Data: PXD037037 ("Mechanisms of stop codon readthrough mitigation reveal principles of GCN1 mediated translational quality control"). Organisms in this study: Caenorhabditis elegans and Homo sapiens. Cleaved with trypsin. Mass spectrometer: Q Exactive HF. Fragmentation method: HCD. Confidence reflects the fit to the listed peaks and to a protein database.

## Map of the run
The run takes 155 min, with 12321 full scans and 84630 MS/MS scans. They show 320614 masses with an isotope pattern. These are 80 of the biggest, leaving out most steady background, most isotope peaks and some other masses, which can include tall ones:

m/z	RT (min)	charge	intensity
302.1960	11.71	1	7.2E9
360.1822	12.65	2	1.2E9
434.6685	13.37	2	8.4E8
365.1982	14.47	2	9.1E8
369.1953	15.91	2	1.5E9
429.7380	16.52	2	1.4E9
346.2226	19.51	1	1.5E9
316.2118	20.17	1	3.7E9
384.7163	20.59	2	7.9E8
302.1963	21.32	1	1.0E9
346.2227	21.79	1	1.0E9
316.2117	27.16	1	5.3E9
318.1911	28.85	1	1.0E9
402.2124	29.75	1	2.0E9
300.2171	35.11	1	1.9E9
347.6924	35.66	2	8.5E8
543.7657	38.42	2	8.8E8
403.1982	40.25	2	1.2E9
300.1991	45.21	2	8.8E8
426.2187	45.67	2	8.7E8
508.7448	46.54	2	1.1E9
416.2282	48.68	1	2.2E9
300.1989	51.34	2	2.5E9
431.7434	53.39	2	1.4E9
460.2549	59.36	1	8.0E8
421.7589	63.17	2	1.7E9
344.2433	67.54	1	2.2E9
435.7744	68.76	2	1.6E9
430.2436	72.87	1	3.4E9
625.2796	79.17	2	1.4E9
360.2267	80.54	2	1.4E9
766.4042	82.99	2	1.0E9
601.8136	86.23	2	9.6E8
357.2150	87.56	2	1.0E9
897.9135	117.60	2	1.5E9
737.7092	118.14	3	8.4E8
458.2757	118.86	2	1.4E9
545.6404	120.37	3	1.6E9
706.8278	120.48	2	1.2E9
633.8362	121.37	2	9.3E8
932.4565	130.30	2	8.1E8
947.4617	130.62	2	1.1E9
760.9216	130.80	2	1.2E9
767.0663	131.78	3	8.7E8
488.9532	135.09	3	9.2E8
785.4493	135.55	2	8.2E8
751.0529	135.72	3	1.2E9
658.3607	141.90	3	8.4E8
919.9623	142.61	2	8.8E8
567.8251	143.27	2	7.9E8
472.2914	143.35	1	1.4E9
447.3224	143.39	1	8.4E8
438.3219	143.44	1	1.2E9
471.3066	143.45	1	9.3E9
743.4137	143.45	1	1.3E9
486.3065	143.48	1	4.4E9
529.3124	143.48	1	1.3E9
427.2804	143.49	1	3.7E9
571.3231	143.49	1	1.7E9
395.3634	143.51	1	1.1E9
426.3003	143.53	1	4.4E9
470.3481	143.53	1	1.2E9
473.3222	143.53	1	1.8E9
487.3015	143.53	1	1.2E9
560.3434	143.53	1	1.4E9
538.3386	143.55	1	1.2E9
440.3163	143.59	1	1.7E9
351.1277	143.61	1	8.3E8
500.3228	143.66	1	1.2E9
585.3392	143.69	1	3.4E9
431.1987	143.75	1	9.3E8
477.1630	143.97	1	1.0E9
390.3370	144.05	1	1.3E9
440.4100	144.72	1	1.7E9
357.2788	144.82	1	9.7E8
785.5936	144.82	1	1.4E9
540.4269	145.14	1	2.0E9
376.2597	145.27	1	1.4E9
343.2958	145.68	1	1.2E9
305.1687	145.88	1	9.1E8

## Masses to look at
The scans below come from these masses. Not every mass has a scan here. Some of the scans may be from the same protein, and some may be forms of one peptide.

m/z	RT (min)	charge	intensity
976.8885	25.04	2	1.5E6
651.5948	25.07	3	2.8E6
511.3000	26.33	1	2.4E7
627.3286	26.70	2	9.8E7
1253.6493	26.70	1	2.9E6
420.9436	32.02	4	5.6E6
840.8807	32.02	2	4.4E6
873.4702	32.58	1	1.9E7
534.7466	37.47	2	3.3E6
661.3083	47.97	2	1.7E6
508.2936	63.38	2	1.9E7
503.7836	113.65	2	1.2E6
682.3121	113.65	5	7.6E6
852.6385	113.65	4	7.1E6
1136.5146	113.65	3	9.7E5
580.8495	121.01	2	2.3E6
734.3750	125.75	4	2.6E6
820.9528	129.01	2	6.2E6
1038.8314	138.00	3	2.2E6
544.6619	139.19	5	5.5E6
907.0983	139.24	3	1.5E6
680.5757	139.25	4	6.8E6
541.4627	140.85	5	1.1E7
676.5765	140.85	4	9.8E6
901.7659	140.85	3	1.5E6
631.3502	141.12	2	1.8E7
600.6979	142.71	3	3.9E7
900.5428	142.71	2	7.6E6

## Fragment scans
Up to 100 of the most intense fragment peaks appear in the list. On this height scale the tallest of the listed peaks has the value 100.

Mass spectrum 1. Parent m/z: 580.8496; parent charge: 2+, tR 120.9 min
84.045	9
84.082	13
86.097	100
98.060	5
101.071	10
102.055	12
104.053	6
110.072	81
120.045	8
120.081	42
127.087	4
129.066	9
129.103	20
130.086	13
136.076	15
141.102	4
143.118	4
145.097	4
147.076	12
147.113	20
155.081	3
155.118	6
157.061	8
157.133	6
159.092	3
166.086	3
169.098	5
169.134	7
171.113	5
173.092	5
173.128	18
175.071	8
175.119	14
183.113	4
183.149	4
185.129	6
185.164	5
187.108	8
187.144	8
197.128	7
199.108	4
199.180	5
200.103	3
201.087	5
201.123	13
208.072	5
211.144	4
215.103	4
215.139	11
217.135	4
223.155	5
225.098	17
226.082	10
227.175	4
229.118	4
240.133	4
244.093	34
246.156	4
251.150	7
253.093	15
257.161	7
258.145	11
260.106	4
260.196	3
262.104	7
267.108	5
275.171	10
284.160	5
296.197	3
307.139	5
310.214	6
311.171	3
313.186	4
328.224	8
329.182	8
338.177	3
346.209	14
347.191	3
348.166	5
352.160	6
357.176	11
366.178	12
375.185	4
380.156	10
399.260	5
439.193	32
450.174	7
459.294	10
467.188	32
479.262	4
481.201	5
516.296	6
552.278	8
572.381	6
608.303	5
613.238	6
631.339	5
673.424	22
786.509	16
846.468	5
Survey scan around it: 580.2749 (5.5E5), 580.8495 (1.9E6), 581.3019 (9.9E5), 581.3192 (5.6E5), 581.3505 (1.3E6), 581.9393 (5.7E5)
Call: SSSIITILAQK
Assignment confidence: confident, 99%
Alternatives: none
Protein: Ig-like and fibronectin type-III domain-containing protein 2 (igdb-2, O18023) (or a close relative)
Fragment matches:
147.113	y1
275.171	y2
346.209	y3
459.294	y4
572.381	y5
673.424	y6
786.509	y7
175.071	b2
262.104	b3
375.185	b4
129.103	y1-H2O
130.086	y1-NH3
257.161	y2-H2O
258.145	y2-NH3
329.182	y3-NH3
157.061	b2-H2O
244.093	b3-H2O
357.176	b4-H2O
147.076	a2
347.191	a4
310.214	internal IIT-H2O
313.186	internal LAQ
328.224	internal IIT
399.260	internal TILA
84.045	imm(Q-NH3)
84.082	imm(K-NH3)
86.097	imm(L/I)
101.071	imm(Q)

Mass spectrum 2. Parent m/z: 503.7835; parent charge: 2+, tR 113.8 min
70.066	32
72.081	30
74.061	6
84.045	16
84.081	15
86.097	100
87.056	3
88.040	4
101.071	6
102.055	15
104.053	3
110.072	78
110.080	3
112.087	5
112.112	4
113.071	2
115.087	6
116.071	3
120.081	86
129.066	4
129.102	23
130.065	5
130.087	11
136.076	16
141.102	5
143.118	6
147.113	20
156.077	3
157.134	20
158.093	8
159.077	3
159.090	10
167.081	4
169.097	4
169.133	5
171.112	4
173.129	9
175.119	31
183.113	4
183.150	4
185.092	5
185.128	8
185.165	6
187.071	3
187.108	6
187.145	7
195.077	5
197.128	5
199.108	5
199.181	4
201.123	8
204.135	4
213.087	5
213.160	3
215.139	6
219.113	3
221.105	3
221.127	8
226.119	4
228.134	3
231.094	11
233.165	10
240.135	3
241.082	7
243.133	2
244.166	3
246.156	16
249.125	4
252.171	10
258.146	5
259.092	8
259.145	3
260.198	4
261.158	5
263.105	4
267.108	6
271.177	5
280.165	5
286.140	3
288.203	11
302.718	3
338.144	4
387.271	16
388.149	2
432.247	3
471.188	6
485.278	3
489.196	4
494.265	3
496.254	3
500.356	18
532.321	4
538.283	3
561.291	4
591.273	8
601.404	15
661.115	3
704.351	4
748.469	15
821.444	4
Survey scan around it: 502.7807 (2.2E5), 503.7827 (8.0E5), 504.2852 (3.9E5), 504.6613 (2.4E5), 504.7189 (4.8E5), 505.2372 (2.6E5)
Call: EEFTLVLR
Assignment confidence: confident, 99%
Alternatives: none
Protein: Ig-like and fibronectin type-III domain-containing protein 2 (igdb-2, O18023)
Fragment matches:
175.119	y1
288.203	y2
387.271	y3
500.356	y4
601.404	y5
748.469	y6
259.092	b2
158.093	y1-NH3
271.177	y2-NH3
241.082	b2-H2O
388.149	b3-H2O
489.196	b4-H2O
102.055	a1
72.081	imm(V)
74.061	imm(T)
84.045	imm(E-H2O)
86.097	imm(L/I)
112.087	imm(R-NH3)
120.081	imm(F)

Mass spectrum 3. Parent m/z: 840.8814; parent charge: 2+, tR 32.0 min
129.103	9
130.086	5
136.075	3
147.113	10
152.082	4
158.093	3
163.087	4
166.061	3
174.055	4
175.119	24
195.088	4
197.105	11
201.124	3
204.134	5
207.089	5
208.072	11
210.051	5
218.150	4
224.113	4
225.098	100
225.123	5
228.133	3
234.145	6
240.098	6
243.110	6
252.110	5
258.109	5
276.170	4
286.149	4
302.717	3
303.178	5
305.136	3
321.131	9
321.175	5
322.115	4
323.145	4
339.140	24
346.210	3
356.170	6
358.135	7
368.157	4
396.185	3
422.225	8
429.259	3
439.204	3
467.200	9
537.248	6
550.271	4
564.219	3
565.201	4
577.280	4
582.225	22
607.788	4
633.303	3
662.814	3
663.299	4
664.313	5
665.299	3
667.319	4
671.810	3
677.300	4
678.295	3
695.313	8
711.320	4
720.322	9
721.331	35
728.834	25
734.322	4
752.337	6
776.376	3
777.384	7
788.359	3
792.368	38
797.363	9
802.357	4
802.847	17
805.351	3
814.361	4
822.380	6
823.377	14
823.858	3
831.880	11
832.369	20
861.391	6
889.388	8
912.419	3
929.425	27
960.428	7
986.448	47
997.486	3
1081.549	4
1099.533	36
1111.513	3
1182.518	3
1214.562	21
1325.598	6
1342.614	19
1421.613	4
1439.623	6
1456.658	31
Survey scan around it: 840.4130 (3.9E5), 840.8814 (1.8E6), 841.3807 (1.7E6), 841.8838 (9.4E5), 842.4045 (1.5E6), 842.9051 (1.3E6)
Call: SHNQDLGHAGSC[Carbamidomethyl]LQ[Deamidated]R
Assignment confidence: likely, 65%
Alternatives: none
Protein: Collagen alpha-2(IV) chain (let-2, P17140), if the peptide is right
Fragment matches:
175.119	y1
577.280	y4
664.313	y5
721.331	y6
792.368	y7
929.425	y8
986.448	y9
1099.533	y10
550.271	y10++
1214.562	y11
607.788	y11++
1342.614	y12
671.810	y12++
1456.658	y13
728.834	y13++
797.363	y14++
225.098	b2
339.140	b3
467.200	b4
582.225	b5
695.313	b6
752.337	b7
889.388	b8
960.428	b9
158.093	y1-NH3
286.149	y2-H2O
1325.598	y12-NH3
662.814	y12-H2O++
663.299	y12-NH3++
1439.623	y13-NH3
720.322	y13-NH3++
788.359	y14-H2O++
207.089	b2-H2O
321.131	b3-H2O
322.115	b3-NH3
564.219	b5-H2O
565.201	b5-NH3
677.300	b6-H2O
734.322	b7-H2O
368.157	b7-NH3++
197.105	a2
439.204	a4
667.319	a6
861.391	a8
831.880	precursor-H2O++
832.369	precursor-NH3++
195.088	internal GH
224.113	internal HN-CO
243.110	internal NQ
252.110	internal HN
323.145	internal GHAG
358.135	internal NQD

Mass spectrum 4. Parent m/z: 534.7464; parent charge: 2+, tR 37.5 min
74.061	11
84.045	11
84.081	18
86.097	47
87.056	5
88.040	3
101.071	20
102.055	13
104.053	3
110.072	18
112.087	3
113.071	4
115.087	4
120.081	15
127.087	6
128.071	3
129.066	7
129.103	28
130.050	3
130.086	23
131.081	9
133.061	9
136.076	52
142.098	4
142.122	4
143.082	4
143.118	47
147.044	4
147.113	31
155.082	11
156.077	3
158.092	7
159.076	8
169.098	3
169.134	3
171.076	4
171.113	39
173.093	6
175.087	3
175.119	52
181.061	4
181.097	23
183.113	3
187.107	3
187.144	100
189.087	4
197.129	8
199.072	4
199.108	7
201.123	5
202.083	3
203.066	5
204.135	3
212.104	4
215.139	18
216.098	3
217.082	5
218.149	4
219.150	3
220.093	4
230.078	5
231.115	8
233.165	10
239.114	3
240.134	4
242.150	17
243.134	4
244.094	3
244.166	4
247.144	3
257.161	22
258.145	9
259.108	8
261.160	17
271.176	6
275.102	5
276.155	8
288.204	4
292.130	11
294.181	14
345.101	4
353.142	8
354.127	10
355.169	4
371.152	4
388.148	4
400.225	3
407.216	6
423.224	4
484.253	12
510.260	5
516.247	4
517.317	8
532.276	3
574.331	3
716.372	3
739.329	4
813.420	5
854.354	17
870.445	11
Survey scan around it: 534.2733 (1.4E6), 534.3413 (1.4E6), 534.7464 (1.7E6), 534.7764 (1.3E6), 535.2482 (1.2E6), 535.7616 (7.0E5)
Call: TIDNDSEFK
Assignment confidence: probable, 85%
Alternatives: none
Protein: Collagen alpha-2(IV) chain (let-2, P17140)
Fragment matches:
147.113	y1
294.181	y2
423.224	y3
510.260	y4
739.329	y6
854.354	y7
215.139	b2
129.103	y1-H2O
130.086	y1-NH3
197.129	b2-H2O
74.061	a1
187.144	a2
84.045	imm(E-H2O)
84.081	imm(K-NH3)
86.097	imm(L/I)
87.056	imm(N)
88.040	imm(D)
102.055	imm(E)
120.081	imm(F)

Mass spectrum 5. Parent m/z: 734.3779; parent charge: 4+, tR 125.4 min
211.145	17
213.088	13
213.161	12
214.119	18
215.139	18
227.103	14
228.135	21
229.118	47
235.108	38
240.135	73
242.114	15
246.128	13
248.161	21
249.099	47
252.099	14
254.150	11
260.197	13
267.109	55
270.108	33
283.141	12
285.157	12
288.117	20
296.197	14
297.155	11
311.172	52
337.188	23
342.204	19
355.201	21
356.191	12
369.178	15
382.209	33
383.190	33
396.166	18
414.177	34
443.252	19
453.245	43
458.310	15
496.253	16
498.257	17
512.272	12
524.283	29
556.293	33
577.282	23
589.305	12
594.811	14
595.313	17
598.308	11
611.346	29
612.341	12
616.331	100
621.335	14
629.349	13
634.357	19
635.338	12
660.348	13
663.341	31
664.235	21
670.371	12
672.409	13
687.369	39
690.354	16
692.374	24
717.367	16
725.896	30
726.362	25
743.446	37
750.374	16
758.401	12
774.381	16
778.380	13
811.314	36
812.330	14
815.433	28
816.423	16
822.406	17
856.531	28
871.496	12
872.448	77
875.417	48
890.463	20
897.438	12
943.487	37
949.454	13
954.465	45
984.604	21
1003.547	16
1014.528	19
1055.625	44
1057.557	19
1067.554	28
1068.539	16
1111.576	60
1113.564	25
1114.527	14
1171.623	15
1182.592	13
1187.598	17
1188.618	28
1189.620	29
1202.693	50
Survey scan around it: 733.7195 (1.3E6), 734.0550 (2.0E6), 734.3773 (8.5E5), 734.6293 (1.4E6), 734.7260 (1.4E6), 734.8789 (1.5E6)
Call: N[Deamidated]LITSVSSGAGSGPAPAAAAAAPAAGGAAPAAETK
Assignment confidence: probable, 85%
Alternatives: none
Protein: Large ribosomal subunit protein P1 (rplp-1, P91913)
Fragment matches:
248.161	y2
616.331	y6
687.369	y7
758.401	y8
815.433	y9
872.448	y10
943.487	y11
1014.528	y12
1111.576	y13
556.293	y13++
229.118	b2
342.204	b3
443.252	b4
629.349	b6
512.272	b5-H2O
611.346	b6-H2O
1114.527	b13-H2O
214.119	internal AAA
240.135	internal APA
242.114	internal SGP
285.157	internal AAAA
297.155	internal PAAG
311.172	internal APAA
337.188	internal PAPA
369.178	internal PAAE
382.209	internal PAAAA
453.245	internal PAAAAA

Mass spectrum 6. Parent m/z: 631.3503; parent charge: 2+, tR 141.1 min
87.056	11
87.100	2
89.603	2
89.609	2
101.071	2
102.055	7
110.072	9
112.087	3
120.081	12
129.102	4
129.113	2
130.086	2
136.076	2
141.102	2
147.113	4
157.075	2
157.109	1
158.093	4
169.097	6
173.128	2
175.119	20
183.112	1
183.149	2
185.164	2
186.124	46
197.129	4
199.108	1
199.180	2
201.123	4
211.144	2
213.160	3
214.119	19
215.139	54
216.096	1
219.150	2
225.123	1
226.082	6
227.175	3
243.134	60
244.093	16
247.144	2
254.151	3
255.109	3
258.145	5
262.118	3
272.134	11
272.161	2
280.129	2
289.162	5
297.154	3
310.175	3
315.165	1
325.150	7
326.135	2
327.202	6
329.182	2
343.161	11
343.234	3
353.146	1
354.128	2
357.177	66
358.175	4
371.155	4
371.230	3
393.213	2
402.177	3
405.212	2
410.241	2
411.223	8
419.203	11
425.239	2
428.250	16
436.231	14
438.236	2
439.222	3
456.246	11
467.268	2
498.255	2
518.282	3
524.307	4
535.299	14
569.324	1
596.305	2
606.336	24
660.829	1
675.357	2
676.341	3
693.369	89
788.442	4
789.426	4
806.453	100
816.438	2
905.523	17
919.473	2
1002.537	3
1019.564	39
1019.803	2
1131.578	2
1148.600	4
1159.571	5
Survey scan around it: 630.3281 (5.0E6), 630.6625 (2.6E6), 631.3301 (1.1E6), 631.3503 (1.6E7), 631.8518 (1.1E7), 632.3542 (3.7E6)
Call: LENVLSAVFNR
Assignment confidence: confident, 99%
Alternatives: none
Protein: Importin N-terminal domain-containing protein (imb-3, Q9N5V3)
Fragment matches:
175.119	y1
289.162	y2
436.231	y3
535.299	y4
606.336	y5
693.369	y6
806.453	y7
905.523	y8
1019.564	y9
1148.600	y10
243.134	b2
357.177	b3
456.246	b4
569.324	b5
157.109	y1-H2O
158.093	y1-NH3
272.134	y2-NH3
419.203	y3-NH3
675.357	y6-H2O
676.341	y6-NH3
788.442	y7-H2O
789.426	y7-NH3
1002.537	y9-NH3
1131.578	y10-NH3
225.123	b2-H2O
438.236	b4-H2O
439.222	b4-NH3
215.139	a2
329.182	a3
428.250	a4
173.128	internal LS-CO
183.112	internal LS-H2O
185.164	internal VL-CO
186.124	internal NV-CO
201.123	internal LS
213.160	internal VL
214.119	internal NV
216.096	internal EN-CO
219.150	internal VF-CO
226.082	internal EN-H2O
244.093	internal EN
247.144	internal VF
254.151	internal LSA-H2O
258.145	internal SAV
262.118	internal FN
272.161	internal LSA
325.150	internal ENV-H2O
327.202	internal NVL
343.161	internal ENV
371.230	internal VLSA
405.212	internal SAVF
87.056	imm(N)
102.055	imm(E)
112.087	imm(R-NH3)
120.081	imm(F)
129.113	imm(R)

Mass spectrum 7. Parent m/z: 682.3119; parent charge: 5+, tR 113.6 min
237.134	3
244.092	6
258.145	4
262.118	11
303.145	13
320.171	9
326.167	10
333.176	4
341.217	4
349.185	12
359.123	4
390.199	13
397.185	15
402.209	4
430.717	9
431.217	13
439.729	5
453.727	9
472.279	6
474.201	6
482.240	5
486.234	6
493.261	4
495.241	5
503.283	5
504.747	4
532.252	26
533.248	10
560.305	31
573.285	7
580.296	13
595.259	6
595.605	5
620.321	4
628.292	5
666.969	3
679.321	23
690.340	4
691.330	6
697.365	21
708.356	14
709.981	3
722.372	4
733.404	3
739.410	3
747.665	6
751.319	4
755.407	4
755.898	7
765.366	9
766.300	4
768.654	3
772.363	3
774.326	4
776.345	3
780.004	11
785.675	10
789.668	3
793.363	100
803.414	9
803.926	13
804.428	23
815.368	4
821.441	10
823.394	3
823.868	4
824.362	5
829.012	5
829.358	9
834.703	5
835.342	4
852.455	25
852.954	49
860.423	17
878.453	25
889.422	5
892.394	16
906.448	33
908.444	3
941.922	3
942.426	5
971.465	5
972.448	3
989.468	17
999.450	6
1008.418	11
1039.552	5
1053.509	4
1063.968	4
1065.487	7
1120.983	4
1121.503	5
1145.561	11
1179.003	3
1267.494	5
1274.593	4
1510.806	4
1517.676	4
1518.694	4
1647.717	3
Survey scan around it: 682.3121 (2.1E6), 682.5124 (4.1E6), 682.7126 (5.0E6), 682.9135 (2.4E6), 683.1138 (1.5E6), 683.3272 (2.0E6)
Call: YRPDFNIFNNEDVHENEEGVEYHGIGGEK
Assignment confidence: confident, 99%
Alternatives: none
Protein: Importin N-terminal domain-containing protein (imb-3, Q9N5V3)
Fragment matches:
333.176	y3
390.199	y4
503.283	y5
560.305	y6
697.365	y7
349.185	y7++
860.423	y8
430.717	y8++
989.468	y9
495.241	y9++
1145.561	y11
573.285	y11++
1274.593	y12
1517.676	y14
823.868	y15++
892.394	y16++
595.259	y16+++
941.922	y17++
628.292	y17+++
999.450	y18++
1063.968	y19++
1120.983	y20++
747.665	y20+++
785.675	y21+++
834.703	y22+++
320.171	b2
532.252	b4
679.321	b5
793.363	b6
397.185	b6++
906.448	b7
453.727	b7++
1053.509	b8
258.145	y2-H2O
971.465	y9-H2O
972.448	y9-NH3
486.234	y9-H2O++
815.368	y15-NH3++
303.145	b2-NH3
776.345	b6-NH3
889.422	b7-NH3
765.366	a6
878.453	a7
237.134	internal VH
244.092	internal NE
262.118	internal FN
359.123	internal NED
474.201	internal PDFN
942.426	y17++ isotope

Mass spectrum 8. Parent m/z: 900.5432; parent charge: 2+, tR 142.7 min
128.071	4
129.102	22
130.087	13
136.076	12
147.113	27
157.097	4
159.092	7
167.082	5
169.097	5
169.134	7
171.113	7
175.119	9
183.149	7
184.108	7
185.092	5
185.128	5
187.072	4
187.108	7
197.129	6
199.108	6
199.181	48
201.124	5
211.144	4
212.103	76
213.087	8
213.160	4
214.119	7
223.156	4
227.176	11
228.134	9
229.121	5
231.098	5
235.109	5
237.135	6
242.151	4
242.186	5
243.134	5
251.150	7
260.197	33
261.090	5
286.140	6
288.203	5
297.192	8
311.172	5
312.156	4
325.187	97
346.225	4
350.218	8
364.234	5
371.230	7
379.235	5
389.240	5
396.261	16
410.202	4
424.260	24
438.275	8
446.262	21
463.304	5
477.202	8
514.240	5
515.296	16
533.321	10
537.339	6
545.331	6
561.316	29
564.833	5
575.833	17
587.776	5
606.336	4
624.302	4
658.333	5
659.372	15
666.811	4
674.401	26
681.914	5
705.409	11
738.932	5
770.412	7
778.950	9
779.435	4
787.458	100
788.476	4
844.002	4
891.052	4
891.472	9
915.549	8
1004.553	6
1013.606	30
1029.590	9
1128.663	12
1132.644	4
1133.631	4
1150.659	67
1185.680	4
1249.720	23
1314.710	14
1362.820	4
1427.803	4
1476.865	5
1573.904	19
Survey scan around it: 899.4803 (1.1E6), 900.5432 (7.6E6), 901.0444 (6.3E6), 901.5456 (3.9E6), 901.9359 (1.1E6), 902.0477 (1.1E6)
Call: LIPNLVHILQNVGELK
Assignment confidence: confident, 99%
Alternatives: none
Protein: Importin N-terminal domain-containing protein (imb-3, Q9N5V3)
Fragment matches:
147.113	y1
260.197	y2
389.240	y3
446.262	y4
545.331	y5
659.372	y6
1013.606	y9
1150.659	y10
575.833	y10++
1249.720	y11
1362.820	y12
681.914	y12++
1476.865	y13
738.932	y13++
1573.904	y14
787.458	y14++
844.002	y15++
227.176	b2
438.275	b4
129.102	y1-H2O
130.087	y1-NH3
242.186	y2-H2O
371.230	y3-H2O
770.412	y7-NH3
1132.644	y10-H2O
1133.631	y10-NH3
778.950	y14-NH3++
199.181	a2
157.097	internal VG
183.149	internal IP-CO
184.108	internal PN-CO
187.072	internal GE
211.144	internal IP
212.103	internal PN
213.160	internal LV
214.119	internal NV
223.156	internal HI-CO
228.134	internal NL
237.135	internal VH
242.151	internal LQ
243.134	internal EL
251.150	internal HI
286.140	internal VGE
325.187	internal IPN
350.218	internal LVH
364.234	internal HIL
424.260	internal PNLV
463.304	internal LVHI
561.316	internal PNLVH
674.401	internal PNLVHI

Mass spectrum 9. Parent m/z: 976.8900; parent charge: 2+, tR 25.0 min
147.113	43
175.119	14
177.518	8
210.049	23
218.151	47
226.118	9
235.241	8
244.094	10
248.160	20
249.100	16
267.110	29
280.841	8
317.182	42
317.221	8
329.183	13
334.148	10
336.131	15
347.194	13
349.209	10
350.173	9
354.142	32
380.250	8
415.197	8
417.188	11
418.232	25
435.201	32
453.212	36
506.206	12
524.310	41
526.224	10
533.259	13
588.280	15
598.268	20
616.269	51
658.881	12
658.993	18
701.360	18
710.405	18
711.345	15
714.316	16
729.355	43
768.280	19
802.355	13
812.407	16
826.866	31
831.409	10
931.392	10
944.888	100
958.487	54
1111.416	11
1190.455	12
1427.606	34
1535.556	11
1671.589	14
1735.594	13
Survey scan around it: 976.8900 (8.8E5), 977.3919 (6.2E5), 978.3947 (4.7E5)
Call: M[Oxidation]SDRPVEDEDDDDAEAK
Assignment confidence: confident, 99%
Alternatives: none
Protein: Importin N-terminal domain-containing protein (imb-3, Q9N5V3)
Fragment matches:
147.113	y1
218.151	y2
347.194	y3
418.232	y4
533.259	y5
802.355	y14++
506.206	b4
1190.455	b10
1535.556	b13
768.280	b13++
329.183	y3-H2O
944.888	precursor-CH4SO++

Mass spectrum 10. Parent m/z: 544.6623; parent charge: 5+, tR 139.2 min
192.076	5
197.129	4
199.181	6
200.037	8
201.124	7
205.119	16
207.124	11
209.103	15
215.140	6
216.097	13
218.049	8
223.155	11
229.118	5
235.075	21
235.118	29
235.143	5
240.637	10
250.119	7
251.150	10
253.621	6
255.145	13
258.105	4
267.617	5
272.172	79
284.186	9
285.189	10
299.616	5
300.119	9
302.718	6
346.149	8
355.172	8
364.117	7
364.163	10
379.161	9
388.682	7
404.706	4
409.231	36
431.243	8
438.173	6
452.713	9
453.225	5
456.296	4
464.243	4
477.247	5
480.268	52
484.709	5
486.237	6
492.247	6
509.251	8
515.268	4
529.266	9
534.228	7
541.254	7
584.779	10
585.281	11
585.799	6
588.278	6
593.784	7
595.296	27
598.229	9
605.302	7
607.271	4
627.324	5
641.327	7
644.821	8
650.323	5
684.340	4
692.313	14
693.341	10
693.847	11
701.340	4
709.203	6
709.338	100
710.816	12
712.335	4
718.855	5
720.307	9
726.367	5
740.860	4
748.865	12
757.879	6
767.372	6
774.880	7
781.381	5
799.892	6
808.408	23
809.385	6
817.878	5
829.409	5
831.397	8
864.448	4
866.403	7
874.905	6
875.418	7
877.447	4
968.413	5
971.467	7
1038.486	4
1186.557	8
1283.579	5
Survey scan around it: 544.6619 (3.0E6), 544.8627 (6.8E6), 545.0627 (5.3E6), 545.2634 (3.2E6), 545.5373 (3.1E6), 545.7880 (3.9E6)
Call: SM[Oxidation]EPHIEQIMAHITNYVNDAHPR
Assignment confidence: confident, 99%
Alternatives: none
Protein: Importin N-terminal domain-containing protein (imb-3, Q9N5V3)
Fragment matches:
272.172	y2
409.231	y3
205.119	y3++
480.268	y4
240.637	y4++
595.296	y5
709.338	y6
355.172	y6++
808.408	y7
404.706	y7++
971.467	y8
486.237	y8++
1186.557	y10
593.784	y10++
650.323	y11++
718.855	y12++
235.075	b2
364.117	b3
598.229	b5
299.616	b5++
968.413	b8
484.709	b8++
541.254	b9++
1283.579	b11
710.816	b12++
767.372	b13++
817.878	b14++
874.905	b15++
255.145	y2-NH3
692.313	y6-NH3
584.779	y10-H2O++
641.327	y11-H2O++
300.119	b3-CH4SO
534.228	b5-CH4SO
866.403	b15-NH3++
197.129	internal IT-H2O
207.124	internal PH-CO
209.103	internal AH
215.140	internal IT
216.097	internal TN
223.155	internal HI-CO
235.118	internal PH
251.150	internal HI
346.149	internal EPH-H2O
364.163	internal EPH
379.161	internal TNY
438.173	internal NDAH
453.225	internal IMAH
477.247	internal EPHI
492.247	internal ITNY
605.302	internal PHIEQ
585.281	y10-H2O++ isotope

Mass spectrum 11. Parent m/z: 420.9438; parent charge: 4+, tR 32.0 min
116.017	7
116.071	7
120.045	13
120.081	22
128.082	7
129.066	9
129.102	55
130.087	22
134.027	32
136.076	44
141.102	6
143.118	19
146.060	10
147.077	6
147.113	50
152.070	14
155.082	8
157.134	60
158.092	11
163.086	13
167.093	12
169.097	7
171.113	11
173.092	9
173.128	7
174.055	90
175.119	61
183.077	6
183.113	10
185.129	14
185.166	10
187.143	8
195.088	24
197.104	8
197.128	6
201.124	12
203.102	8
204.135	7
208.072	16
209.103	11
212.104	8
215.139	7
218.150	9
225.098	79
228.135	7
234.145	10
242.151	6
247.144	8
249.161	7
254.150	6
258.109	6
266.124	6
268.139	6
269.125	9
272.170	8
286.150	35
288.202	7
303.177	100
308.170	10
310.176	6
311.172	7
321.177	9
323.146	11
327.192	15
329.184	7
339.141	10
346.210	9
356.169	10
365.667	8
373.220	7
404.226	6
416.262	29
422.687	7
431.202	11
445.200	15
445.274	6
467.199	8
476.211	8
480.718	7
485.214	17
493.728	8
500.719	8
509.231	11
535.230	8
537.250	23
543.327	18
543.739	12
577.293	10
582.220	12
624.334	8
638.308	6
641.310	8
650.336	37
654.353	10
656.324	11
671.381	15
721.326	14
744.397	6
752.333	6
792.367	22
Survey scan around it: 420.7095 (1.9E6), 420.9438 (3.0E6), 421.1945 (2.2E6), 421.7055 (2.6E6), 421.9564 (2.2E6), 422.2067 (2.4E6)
Call: no confident match

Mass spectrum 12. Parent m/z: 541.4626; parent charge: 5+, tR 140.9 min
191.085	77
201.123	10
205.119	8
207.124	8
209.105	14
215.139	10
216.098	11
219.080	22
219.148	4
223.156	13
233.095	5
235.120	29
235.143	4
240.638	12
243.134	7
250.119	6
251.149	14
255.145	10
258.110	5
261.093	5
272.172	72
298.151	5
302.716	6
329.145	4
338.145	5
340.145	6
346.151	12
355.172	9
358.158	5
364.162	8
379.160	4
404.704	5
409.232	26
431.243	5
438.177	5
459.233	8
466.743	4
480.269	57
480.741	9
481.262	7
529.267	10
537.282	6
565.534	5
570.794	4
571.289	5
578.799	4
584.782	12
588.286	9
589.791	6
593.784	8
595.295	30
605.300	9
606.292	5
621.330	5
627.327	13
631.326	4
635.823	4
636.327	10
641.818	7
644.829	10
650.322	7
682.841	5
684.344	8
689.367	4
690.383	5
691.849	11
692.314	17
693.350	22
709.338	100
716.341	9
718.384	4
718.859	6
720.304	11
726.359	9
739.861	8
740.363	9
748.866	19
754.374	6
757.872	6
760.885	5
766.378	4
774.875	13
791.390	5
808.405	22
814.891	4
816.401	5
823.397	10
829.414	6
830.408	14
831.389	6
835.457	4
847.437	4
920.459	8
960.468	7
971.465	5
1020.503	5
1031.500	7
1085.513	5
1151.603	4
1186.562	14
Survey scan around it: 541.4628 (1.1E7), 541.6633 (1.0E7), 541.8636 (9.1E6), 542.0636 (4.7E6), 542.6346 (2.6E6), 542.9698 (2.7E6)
Relative to scan 10, the neutral mass is about 16.00 Da lighter. Recurring here: that scan's y6++, y7, y7++, y8, y10, y10++, y11++ and y12++. Shifted by that mass: that scan's b2 to 219.080.
Call: SMEPHIEQIMAHITNYVNDAHPR
Assignment confidence: confident, 99%
Alternatives: none
Protein: Importin N-terminal domain-containing protein (imb-3, Q9N5V3)
Fragment matches:
272.172	y2
409.232	y3
205.119	y3++
480.269	y4
240.638	y4++
595.295	y5
298.151	y5++
709.338	y6
355.172	y6++
808.405	y7
404.704	y7++
971.465	y8
1085.513	y9
1186.562	y10
593.784	y10++
650.322	y11++
718.859	y12++
754.374	y13++
219.080	b2
255.145	y2-NH3
692.314	y6-NH3
584.782	y10-H2O++
641.818	y11-NH3++
191.085	a2
207.124	internal PH-CO
209.105	internal AH
215.139	internal IT
216.098	internal TN
223.156	internal HI-CO
233.095	internal ME-CO
235.120	internal PH
243.134	internal IE
251.149	internal HI
258.110	internal EQ
261.093	internal ME
329.145	internal VND
340.145	internal MAH
346.151	internal EPH-H2O
364.162	internal EPH
379.160	internal TNY
605.300	internal PHIEQ
718.384	internal PHIEQI

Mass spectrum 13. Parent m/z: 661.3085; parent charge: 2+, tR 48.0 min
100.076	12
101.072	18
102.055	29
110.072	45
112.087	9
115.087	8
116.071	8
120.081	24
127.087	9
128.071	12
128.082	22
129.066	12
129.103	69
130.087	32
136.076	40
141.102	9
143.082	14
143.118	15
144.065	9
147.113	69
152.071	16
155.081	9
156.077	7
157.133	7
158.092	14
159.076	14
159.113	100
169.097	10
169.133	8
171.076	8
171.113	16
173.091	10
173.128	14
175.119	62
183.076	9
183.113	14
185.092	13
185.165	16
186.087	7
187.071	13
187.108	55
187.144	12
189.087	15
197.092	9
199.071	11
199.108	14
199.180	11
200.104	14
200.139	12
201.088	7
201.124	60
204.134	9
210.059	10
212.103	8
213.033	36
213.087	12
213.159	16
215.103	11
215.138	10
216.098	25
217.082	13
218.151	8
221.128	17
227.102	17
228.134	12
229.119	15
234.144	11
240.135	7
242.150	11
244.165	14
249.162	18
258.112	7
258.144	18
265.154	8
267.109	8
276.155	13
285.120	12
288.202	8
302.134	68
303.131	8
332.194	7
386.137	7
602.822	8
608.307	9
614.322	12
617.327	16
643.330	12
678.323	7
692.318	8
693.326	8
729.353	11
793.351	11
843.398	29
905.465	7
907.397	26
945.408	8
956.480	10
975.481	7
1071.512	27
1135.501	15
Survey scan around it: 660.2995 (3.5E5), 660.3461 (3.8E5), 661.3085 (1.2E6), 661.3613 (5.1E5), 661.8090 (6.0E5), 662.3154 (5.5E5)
Call: SVDINDEM[Oxidation]QVR
Assignment confidence: confident, 99%
Alternatives: none
Protein: Nucleolar complex protein 2 homolog (pro-2, O17580)
Fragment matches:
175.119	y1
678.323	y5
793.351	y6
907.397	y7
1135.501	y9
187.108	b2
302.134	b3
158.092	y1-NH3
614.322	y5-CH4SO
729.353	y6-CH4SO
843.398	y7-CH4SO
956.480	y8-CH4SO
1071.512	y9-CH4SO
169.097	b2-H2O
159.113	a2
101.072	imm(Q)
102.055	imm(E)
112.087	imm(R-NH3)

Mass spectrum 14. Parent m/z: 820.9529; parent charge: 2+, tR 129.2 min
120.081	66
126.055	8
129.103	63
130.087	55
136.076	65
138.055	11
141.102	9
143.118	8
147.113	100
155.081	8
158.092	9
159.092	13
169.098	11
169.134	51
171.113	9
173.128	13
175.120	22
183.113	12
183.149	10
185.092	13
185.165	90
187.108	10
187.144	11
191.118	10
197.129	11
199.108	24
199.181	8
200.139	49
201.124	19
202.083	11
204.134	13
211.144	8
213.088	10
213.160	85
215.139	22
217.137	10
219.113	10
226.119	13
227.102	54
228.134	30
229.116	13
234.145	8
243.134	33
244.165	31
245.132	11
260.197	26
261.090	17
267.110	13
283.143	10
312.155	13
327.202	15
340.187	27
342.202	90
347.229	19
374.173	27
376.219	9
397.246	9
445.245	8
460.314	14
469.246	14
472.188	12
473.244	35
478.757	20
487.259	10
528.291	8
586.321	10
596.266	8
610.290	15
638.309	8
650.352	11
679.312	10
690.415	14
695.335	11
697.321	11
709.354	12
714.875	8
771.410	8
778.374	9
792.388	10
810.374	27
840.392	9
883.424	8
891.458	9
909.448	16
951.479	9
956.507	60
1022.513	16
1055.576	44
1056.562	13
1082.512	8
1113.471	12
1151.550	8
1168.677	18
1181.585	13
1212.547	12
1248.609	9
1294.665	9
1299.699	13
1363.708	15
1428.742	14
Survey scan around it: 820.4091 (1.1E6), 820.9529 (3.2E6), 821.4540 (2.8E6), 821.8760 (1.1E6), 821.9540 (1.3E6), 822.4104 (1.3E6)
Call: VLEMIVHETELSIK
Assignment confidence: confident, 99%
Alternatives: none
Protein: Importin N-terminal domain-containing protein (imb-3, Q9N5V3)
Fragment matches:
147.113	y1
260.197	y2
347.229	y3
460.314	y4
956.507	y8
478.757	y8++
1055.576	y9
528.291	y9++
1299.699	y11
650.352	y11++
1428.742	y12
714.875	y12++
771.410	y13++
213.160	b2
342.202	b3
473.244	b4
586.321	b5
1181.585	b10
1294.665	b11
129.103	y1-H2O
130.087	y1-NH3
1363.708	b12-H2O
185.165	a2
445.245	a4
374.173	internal LEM
487.259	internal LEMI
Probably co-isolated: LGPDGKGEDEDVPELVGDFDAASK, 3+, precursor 820.72. Ions: b2 171.113, y2 234.145, y4 376.219, y10 1022.513, b11 1113.471, b12 1212.547, y12 1248.609

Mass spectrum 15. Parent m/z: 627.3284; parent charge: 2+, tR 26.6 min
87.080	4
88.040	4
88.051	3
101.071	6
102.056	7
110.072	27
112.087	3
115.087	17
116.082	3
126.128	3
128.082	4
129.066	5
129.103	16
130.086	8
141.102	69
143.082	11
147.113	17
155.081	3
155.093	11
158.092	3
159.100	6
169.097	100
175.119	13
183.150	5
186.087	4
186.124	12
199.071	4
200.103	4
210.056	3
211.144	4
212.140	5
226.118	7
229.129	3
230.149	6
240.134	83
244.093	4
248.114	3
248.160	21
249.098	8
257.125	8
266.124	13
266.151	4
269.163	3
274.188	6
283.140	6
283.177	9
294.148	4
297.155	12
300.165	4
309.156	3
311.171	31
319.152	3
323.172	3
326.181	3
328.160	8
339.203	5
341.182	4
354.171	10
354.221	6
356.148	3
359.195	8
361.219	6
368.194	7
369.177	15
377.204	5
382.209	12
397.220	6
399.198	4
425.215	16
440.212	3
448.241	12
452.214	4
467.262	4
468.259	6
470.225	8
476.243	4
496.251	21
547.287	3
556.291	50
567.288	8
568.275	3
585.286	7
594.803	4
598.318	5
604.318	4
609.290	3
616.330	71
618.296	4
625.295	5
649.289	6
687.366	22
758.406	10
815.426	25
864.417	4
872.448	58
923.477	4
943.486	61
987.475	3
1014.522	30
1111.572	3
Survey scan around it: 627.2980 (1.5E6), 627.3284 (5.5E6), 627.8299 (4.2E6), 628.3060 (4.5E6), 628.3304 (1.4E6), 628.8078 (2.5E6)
Relative to scan 5, the neutral mass is about 1680.84 Da lighter. Shared peaks include that scan's y7, y8, y9, y10, y11, y12, y13 and y13++.
Call: AAPAAGGAAPAAETK
Assignment confidence: confident, 99%
Alternatives: none
Protein: Large ribosomal subunit protein P1 (rplp-1, P91913)
Fragment matches:
147.113	y1
248.160	y2
377.204	y3
448.241	y4
616.330	y6
687.366	y7
758.406	y8
815.426	y9
872.448	y10
943.486	y11
1014.522	y12
1111.572	y13
556.291	y13++
143.082	b2
240.134	b3
311.171	b4
382.209	b5
496.251	b7
567.288	b8
129.103	y1-H2O
130.086	y1-NH3
230.149	y2-H2O
359.195	y3-H2O
598.318	y6-H2O
547.287	y13-H2O++
115.087	a2
212.140	a3
283.177	a4
468.259	a7
101.071	internal AG-CO
129.066	internal AG
141.102	internal AP-CO
169.097	internal AP
186.087	internal AGG
200.103	internal AAG
257.125	internal AAGG
297.155	internal PAAG
369.177	internal PAAE
425.215	internal PAAGGA
470.225	internal PAAET
102.056	imm(E)

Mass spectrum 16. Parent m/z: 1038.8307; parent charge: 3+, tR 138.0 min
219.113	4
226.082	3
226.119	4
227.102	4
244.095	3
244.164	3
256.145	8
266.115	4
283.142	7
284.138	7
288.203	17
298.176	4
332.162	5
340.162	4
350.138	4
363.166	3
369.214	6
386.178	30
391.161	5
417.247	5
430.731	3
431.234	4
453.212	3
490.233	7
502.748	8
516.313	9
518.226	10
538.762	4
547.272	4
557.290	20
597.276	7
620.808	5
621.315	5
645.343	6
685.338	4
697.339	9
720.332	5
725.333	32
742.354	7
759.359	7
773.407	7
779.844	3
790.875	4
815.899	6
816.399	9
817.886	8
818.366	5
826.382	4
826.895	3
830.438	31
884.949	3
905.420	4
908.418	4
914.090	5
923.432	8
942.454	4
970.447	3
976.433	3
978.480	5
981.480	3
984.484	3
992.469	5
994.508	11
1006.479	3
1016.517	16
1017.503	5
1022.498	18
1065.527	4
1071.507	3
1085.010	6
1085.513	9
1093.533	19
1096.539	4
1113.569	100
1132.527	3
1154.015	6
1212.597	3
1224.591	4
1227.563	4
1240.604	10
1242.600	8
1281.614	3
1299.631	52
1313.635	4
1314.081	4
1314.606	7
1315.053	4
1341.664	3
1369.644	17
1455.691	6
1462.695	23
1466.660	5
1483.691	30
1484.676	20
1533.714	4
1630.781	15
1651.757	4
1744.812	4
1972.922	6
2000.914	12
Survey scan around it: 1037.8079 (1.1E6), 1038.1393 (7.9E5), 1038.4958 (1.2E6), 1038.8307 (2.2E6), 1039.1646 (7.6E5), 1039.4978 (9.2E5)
Call: RNDPNQPTVAFENPAYGEPWGGAEVEIR with an M+1 precursor
Assignment confidence: confident, 99%
Alternatives: none
Protein: Ig-like and fibronectin type-III domain-containing protein 2 (igdb-2, O18023) (or a close relative)
Fragment matches:
288.203	y2
417.247	y3
516.313	y4
773.407	y7
830.438	y8
1016.517	y9
1113.569	y10
557.290	y10++
1242.600	y11
1299.631	y12
1462.695	y13
1533.714	y14
1630.781	y15
815.899	y15++
1744.812	y16
386.178	b3
597.276	b5
725.333	b6
363.166	b6++
923.432	b8
1022.498	b9
1093.533	b10
547.272	b10++
1240.604	b11
620.808	b11++
1369.644	b12
685.338	b12++
1483.691	b13
742.354	b13++
790.875	b14++
1651.757	b15
826.382	b15++
2000.914	b18
1096.539	y10-NH3
1224.591	y11-H2O
1281.614	y12-H2O
905.420	b8-H2O
453.212	b8-H2O++
502.748	b9-H2O++
538.762	b10-NH3++
1466.660	b13-NH3
817.886	b15-NH3++
697.339	a6
994.508	a9
1455.691	a13
1972.922	a18
219.113	internal AF
226.119	internal QP
227.102	internal EP
256.145	internal PW-CO
283.142	internal NPA
284.138	internal PW
298.176	internal PTV
332.162	internal PAY
340.162	internal PNQ
369.214	internal PTVA
391.161	internal FEN
518.226	internal PAYGE
621.315	b11++ isotope
816.399	y15++ isotope

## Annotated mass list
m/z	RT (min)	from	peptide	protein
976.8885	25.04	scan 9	M[Oxidation]SDRPVEDEDDDDAEAK	imb-3
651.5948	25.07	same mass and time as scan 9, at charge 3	M[Oxidation]SDRPVEDEDDDDAEAK	imb-3
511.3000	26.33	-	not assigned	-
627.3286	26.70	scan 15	AAPAAGGAAPAAETK	rplp-1
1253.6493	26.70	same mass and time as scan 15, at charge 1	AAPAAGGAAPAAETK	rplp-1
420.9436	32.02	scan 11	not assigned	-
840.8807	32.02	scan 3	SHNQDLGHAGSC[Carbamidomethyl]LQ[Deamidated]R (uncertain)	let-2, if the peptide is right
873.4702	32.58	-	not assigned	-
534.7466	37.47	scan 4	TIDNDSEFK	let-2
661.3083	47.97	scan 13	SVDINDEM[Oxidation]QVR	pro-2
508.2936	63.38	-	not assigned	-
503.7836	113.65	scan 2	EEFTLVLR	igdb-2
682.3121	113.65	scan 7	YRPDFNIFNNEDVHENEEGVEYHGIGGEK	imb-3
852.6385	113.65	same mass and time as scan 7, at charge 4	YRPDFNIFNNEDVHENEEGVEYHGIGGEK	imb-3
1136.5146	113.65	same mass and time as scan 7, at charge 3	YRPDFNIFNNEDVHENEEGVEYHGIGGEK	imb-3
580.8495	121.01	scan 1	SSSIITILAQK	igdb-2 (or a close relative)
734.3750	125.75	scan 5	N[Deamidated]LITSVSSGAGSGPAPAAAAAAPAAGGAAPAAETK	rplp-1
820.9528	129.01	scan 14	VLEMIVHETELSIK	imb-3
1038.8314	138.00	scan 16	RNDPNQPTVAFENPAYGEPWGGAEVEIR with an M+1 precursor	igdb-2 (or a close relative)
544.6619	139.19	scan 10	SM[Oxidation]EPHIEQIMAHITNYVNDAHPR	imb-3
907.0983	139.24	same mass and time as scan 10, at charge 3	SM[Oxidation]EPHIEQIMAHITNYVNDAHPR	imb-3
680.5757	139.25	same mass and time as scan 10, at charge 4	SM[Oxidation]EPHIEQIMAHITNYVNDAHPR	imb-3
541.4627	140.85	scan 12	SMEPHIEQIMAHITNYVNDAHPR	imb-3
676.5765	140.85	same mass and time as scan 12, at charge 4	SMEPHIEQIMAHITNYVNDAHPR	imb-3
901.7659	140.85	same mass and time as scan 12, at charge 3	SMEPHIEQIMAHITNYVNDAHPR	imb-3
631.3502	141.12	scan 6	LENVLSAVFNR	imb-3
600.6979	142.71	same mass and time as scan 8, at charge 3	LIPNLVHILQNVGELK	imb-3
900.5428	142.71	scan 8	LIPNLVHILQNVGELK	imb-3

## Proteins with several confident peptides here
- Scans 1, 2 and 16: 3 peptides of Ig-like and fibronectin type-III domain-containing protein 2 (igdb-2, O18023). These scans cover residues 135-142, 1009-1019 and 1453-1480 of its 1526 residues. 2 of the peptides could also come from a close relative.
- Scans 5 and 15: 2 peptides of Large ribosomal subunit protein P1 (rplp-1, P91913). These scans cover residues 58-92 of its 111 residues.
- Scans 6, 7, 8, 9, 10, 12 and 14: 6 peptides of Importin N-terminal domain-containing protein (imb-3, Q9N5V3). These scans cover residues 88-101, 389-411, 486-496, 531-546, 628-656 and 798-814 of its 1092 residues.